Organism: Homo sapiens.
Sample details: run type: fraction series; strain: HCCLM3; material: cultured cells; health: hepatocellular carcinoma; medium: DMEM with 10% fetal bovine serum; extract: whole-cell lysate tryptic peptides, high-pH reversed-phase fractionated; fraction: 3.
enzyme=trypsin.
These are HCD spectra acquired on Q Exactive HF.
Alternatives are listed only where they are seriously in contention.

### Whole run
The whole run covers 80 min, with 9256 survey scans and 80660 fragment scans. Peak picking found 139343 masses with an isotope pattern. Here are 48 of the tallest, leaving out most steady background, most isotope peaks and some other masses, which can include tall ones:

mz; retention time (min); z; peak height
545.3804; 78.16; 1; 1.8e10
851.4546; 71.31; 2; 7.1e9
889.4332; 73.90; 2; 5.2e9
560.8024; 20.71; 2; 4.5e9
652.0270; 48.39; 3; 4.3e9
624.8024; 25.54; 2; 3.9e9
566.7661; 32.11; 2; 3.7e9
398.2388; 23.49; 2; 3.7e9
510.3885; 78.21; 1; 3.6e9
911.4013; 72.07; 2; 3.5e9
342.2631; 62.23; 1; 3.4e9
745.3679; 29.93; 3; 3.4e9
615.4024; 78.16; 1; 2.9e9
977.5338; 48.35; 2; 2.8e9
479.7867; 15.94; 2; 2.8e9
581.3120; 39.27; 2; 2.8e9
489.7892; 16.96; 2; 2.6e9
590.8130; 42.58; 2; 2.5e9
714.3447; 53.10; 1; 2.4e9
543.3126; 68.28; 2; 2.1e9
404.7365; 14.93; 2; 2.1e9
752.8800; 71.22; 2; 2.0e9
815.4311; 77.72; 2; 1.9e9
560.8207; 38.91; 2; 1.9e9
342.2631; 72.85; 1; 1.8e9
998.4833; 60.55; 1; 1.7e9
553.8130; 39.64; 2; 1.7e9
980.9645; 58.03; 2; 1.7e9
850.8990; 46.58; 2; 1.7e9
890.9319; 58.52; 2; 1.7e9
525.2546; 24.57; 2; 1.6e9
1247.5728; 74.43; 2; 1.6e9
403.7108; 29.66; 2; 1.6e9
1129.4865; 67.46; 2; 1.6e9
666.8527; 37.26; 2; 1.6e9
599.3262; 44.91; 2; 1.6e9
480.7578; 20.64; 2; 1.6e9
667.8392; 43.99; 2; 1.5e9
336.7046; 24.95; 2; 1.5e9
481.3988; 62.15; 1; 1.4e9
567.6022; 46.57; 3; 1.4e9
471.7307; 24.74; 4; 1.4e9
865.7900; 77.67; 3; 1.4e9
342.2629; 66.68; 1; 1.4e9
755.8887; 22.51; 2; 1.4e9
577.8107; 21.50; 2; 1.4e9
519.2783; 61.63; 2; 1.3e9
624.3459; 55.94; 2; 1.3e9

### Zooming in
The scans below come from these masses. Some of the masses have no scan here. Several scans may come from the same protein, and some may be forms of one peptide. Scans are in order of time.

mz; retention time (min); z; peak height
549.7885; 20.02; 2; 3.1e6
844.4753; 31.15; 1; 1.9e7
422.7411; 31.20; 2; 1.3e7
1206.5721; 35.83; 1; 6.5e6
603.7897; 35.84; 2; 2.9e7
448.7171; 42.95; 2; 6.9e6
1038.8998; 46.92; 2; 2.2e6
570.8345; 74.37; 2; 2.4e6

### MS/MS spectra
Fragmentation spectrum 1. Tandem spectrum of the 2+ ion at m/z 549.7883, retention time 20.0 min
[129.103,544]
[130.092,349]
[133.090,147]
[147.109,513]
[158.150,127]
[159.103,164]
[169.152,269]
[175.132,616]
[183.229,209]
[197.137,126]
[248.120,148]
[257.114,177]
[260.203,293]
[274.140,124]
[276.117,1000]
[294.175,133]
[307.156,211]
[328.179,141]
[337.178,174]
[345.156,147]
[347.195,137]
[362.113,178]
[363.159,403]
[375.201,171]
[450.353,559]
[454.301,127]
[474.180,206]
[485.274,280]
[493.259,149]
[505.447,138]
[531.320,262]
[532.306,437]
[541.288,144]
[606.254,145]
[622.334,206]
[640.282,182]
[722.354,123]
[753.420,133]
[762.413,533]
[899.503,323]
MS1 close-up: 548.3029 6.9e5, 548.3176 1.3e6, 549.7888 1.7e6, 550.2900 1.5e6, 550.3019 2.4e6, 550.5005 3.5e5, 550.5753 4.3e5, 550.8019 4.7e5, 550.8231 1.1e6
Candidate: AQHGVC[Carbamidomethyl]SVLK
Match probability: 0.99
Other contenders: none
Protein: RRP12-like protein (RRP12, Q5JTH9)
Assignments:
y1-H2O: 129.103
y1-NH3: 130.092
y1: 147.109
y2: 260.203
b3: 337.178
b5: 493.259
precursor-NH3(2+): 541.288
y7: 762.413
y8: 899.503

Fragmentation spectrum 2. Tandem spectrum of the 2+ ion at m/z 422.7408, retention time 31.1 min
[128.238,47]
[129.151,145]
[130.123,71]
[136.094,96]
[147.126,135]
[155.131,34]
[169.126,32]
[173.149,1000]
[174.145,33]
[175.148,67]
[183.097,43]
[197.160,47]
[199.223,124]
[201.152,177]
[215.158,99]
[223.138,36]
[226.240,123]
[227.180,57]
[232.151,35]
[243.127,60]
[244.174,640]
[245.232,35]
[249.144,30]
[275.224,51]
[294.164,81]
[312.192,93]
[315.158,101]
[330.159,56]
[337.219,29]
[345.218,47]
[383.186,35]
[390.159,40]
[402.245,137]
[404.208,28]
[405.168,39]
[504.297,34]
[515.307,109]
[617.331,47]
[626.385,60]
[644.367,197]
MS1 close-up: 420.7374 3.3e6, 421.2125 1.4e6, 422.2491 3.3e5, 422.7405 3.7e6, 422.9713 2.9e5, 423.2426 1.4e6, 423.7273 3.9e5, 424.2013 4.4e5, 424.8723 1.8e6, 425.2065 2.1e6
Candidate: SLEISAPK
Match probability: 0.99
Other contenders: none
Protein: Neuroblast differentiation-associated protein AHNAK (AHNAK, Q09666)
Assignments:
y2: 244.174
b3: 330.159
y4: 402.245
y5: 515.307
y6: 644.367

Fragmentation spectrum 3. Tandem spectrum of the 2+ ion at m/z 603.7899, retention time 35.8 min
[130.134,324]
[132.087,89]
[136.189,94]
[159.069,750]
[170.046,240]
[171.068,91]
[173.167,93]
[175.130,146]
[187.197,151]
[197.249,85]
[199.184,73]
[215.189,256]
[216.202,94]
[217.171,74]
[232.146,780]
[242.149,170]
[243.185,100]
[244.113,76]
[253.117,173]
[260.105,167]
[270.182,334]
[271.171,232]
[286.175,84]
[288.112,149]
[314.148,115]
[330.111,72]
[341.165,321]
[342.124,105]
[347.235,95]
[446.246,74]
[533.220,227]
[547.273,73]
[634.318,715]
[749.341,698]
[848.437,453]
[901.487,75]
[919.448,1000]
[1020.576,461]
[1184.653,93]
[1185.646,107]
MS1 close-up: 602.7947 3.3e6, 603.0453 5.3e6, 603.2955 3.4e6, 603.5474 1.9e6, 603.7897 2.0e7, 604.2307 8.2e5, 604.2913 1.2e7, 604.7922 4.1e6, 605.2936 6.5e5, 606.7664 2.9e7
Candidate: WTAVDTSVDGR
Match probability: 0.99
Other contenders: none
Protein: Cation-independent mannose-6-phosphate receptor (IGF2R, P11717)
Assignments:
y2: 232.146
b3-H2O: 341.165
y4: 446.246
y6: 634.318
y7: 749.341
y8: 848.437
y9: 919.448

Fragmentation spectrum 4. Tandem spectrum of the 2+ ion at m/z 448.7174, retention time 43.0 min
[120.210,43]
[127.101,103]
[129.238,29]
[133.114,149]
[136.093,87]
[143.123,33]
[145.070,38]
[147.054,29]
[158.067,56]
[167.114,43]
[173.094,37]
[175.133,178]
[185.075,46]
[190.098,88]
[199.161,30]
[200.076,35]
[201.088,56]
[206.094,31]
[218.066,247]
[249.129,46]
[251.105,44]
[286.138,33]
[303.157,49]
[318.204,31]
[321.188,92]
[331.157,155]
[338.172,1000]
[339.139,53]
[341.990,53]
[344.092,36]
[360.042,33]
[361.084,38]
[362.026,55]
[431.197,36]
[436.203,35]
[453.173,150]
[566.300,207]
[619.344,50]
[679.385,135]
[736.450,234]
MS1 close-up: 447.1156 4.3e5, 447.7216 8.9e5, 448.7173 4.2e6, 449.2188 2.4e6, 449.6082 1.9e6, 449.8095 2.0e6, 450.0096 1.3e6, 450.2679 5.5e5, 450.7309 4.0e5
Candidate: C[Carbamidomethyl]GLLDYR
Match probability: 0.95
Other contenders: none
Protein: Presequence protease, mitochondrial (PITRM1, Q5JRX3)
Assignments:
b2: 218.066
a3: 303.157
b3: 331.157
y2: 338.172
y3-NH3: 436.203
y4: 566.300
y5: 679.385

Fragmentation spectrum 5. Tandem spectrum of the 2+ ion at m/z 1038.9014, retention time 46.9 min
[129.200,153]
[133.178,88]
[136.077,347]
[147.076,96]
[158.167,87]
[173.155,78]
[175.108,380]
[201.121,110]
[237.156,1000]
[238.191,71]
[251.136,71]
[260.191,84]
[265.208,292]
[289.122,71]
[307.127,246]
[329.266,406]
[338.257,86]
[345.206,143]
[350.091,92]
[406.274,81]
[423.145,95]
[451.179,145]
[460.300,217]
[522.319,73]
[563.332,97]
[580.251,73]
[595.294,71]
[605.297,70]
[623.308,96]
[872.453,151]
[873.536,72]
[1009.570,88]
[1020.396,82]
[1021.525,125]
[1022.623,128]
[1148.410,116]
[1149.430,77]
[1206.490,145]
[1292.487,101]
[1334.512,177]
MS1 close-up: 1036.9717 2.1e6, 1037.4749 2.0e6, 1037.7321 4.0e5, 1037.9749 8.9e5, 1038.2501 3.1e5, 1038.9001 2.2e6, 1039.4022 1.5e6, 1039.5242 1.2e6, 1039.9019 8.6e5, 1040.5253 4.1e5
Candidate: TYADYESVNEC[Carbamidomethyl]MEGVC[Carbamidomethyl]K + a sodium ion in place of a proton (+21.982 Da) (site open)
Match probability: 0.40
Other contenders: another sequence or form, probability 0.60
Protein: Enhancer of rudimentary homolog (ERH, P84090), if the peptide is right
Assignments:
immonium Y: 136.077
b4: 451.179
y9: 1148.410
y9 iso1: 1149.430
y11: 1334.512

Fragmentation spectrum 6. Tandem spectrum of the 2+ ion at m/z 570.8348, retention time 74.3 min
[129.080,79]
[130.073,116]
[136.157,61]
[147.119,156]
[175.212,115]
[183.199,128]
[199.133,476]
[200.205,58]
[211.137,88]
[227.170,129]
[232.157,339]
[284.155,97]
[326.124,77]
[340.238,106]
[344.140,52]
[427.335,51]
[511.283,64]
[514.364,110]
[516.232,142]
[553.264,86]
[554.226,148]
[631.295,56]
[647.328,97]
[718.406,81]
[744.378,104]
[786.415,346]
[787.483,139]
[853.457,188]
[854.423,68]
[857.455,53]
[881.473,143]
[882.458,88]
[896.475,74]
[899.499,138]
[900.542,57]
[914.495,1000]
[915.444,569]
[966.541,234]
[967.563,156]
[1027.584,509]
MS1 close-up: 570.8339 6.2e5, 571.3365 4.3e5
Candidate: ILGLLDAYLK + a sodium ion in place of a proton (+21.982 Da) (site open)
Match probability: 0.90
Other contenders: none
Protein: Elongation factor 1-gamma (EEF1G, P26641)
Assignments:
b2: 227.170
y5: 631.295
b7: 718.406
y6: 744.378
a8: 853.457
y7: 857.455
b8: 881.473
y8-H2O: 896.475
y8: 914.495
y9: 1027.584

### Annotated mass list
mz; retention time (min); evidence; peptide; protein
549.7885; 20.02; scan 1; AQHGVC[Carbamidomethyl]SVLK; RRP12
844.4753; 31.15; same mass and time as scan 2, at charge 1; SLEISAPK; AHNAK
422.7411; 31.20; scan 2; SLEISAPK; AHNAK
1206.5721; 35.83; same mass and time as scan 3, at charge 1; WTAVDTSVDGR; IGF2R
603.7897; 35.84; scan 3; WTAVDTSVDGR; IGF2R
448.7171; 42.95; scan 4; C[Carbamidomethyl]GLLDYR; PITRM1
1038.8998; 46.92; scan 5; TYADYESVNEC[Carbamidomethyl]MEGVC[Carbamidomethyl]K, carrying a sodium ion in place of a proton (+21.982 Da) at an undetermined site (only a guess); ERH, if the peptide is right
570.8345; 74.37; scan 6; ILGLLDAYLK plus a sodium ion in place of a proton (+21.982 Da), site not determined; EEF1G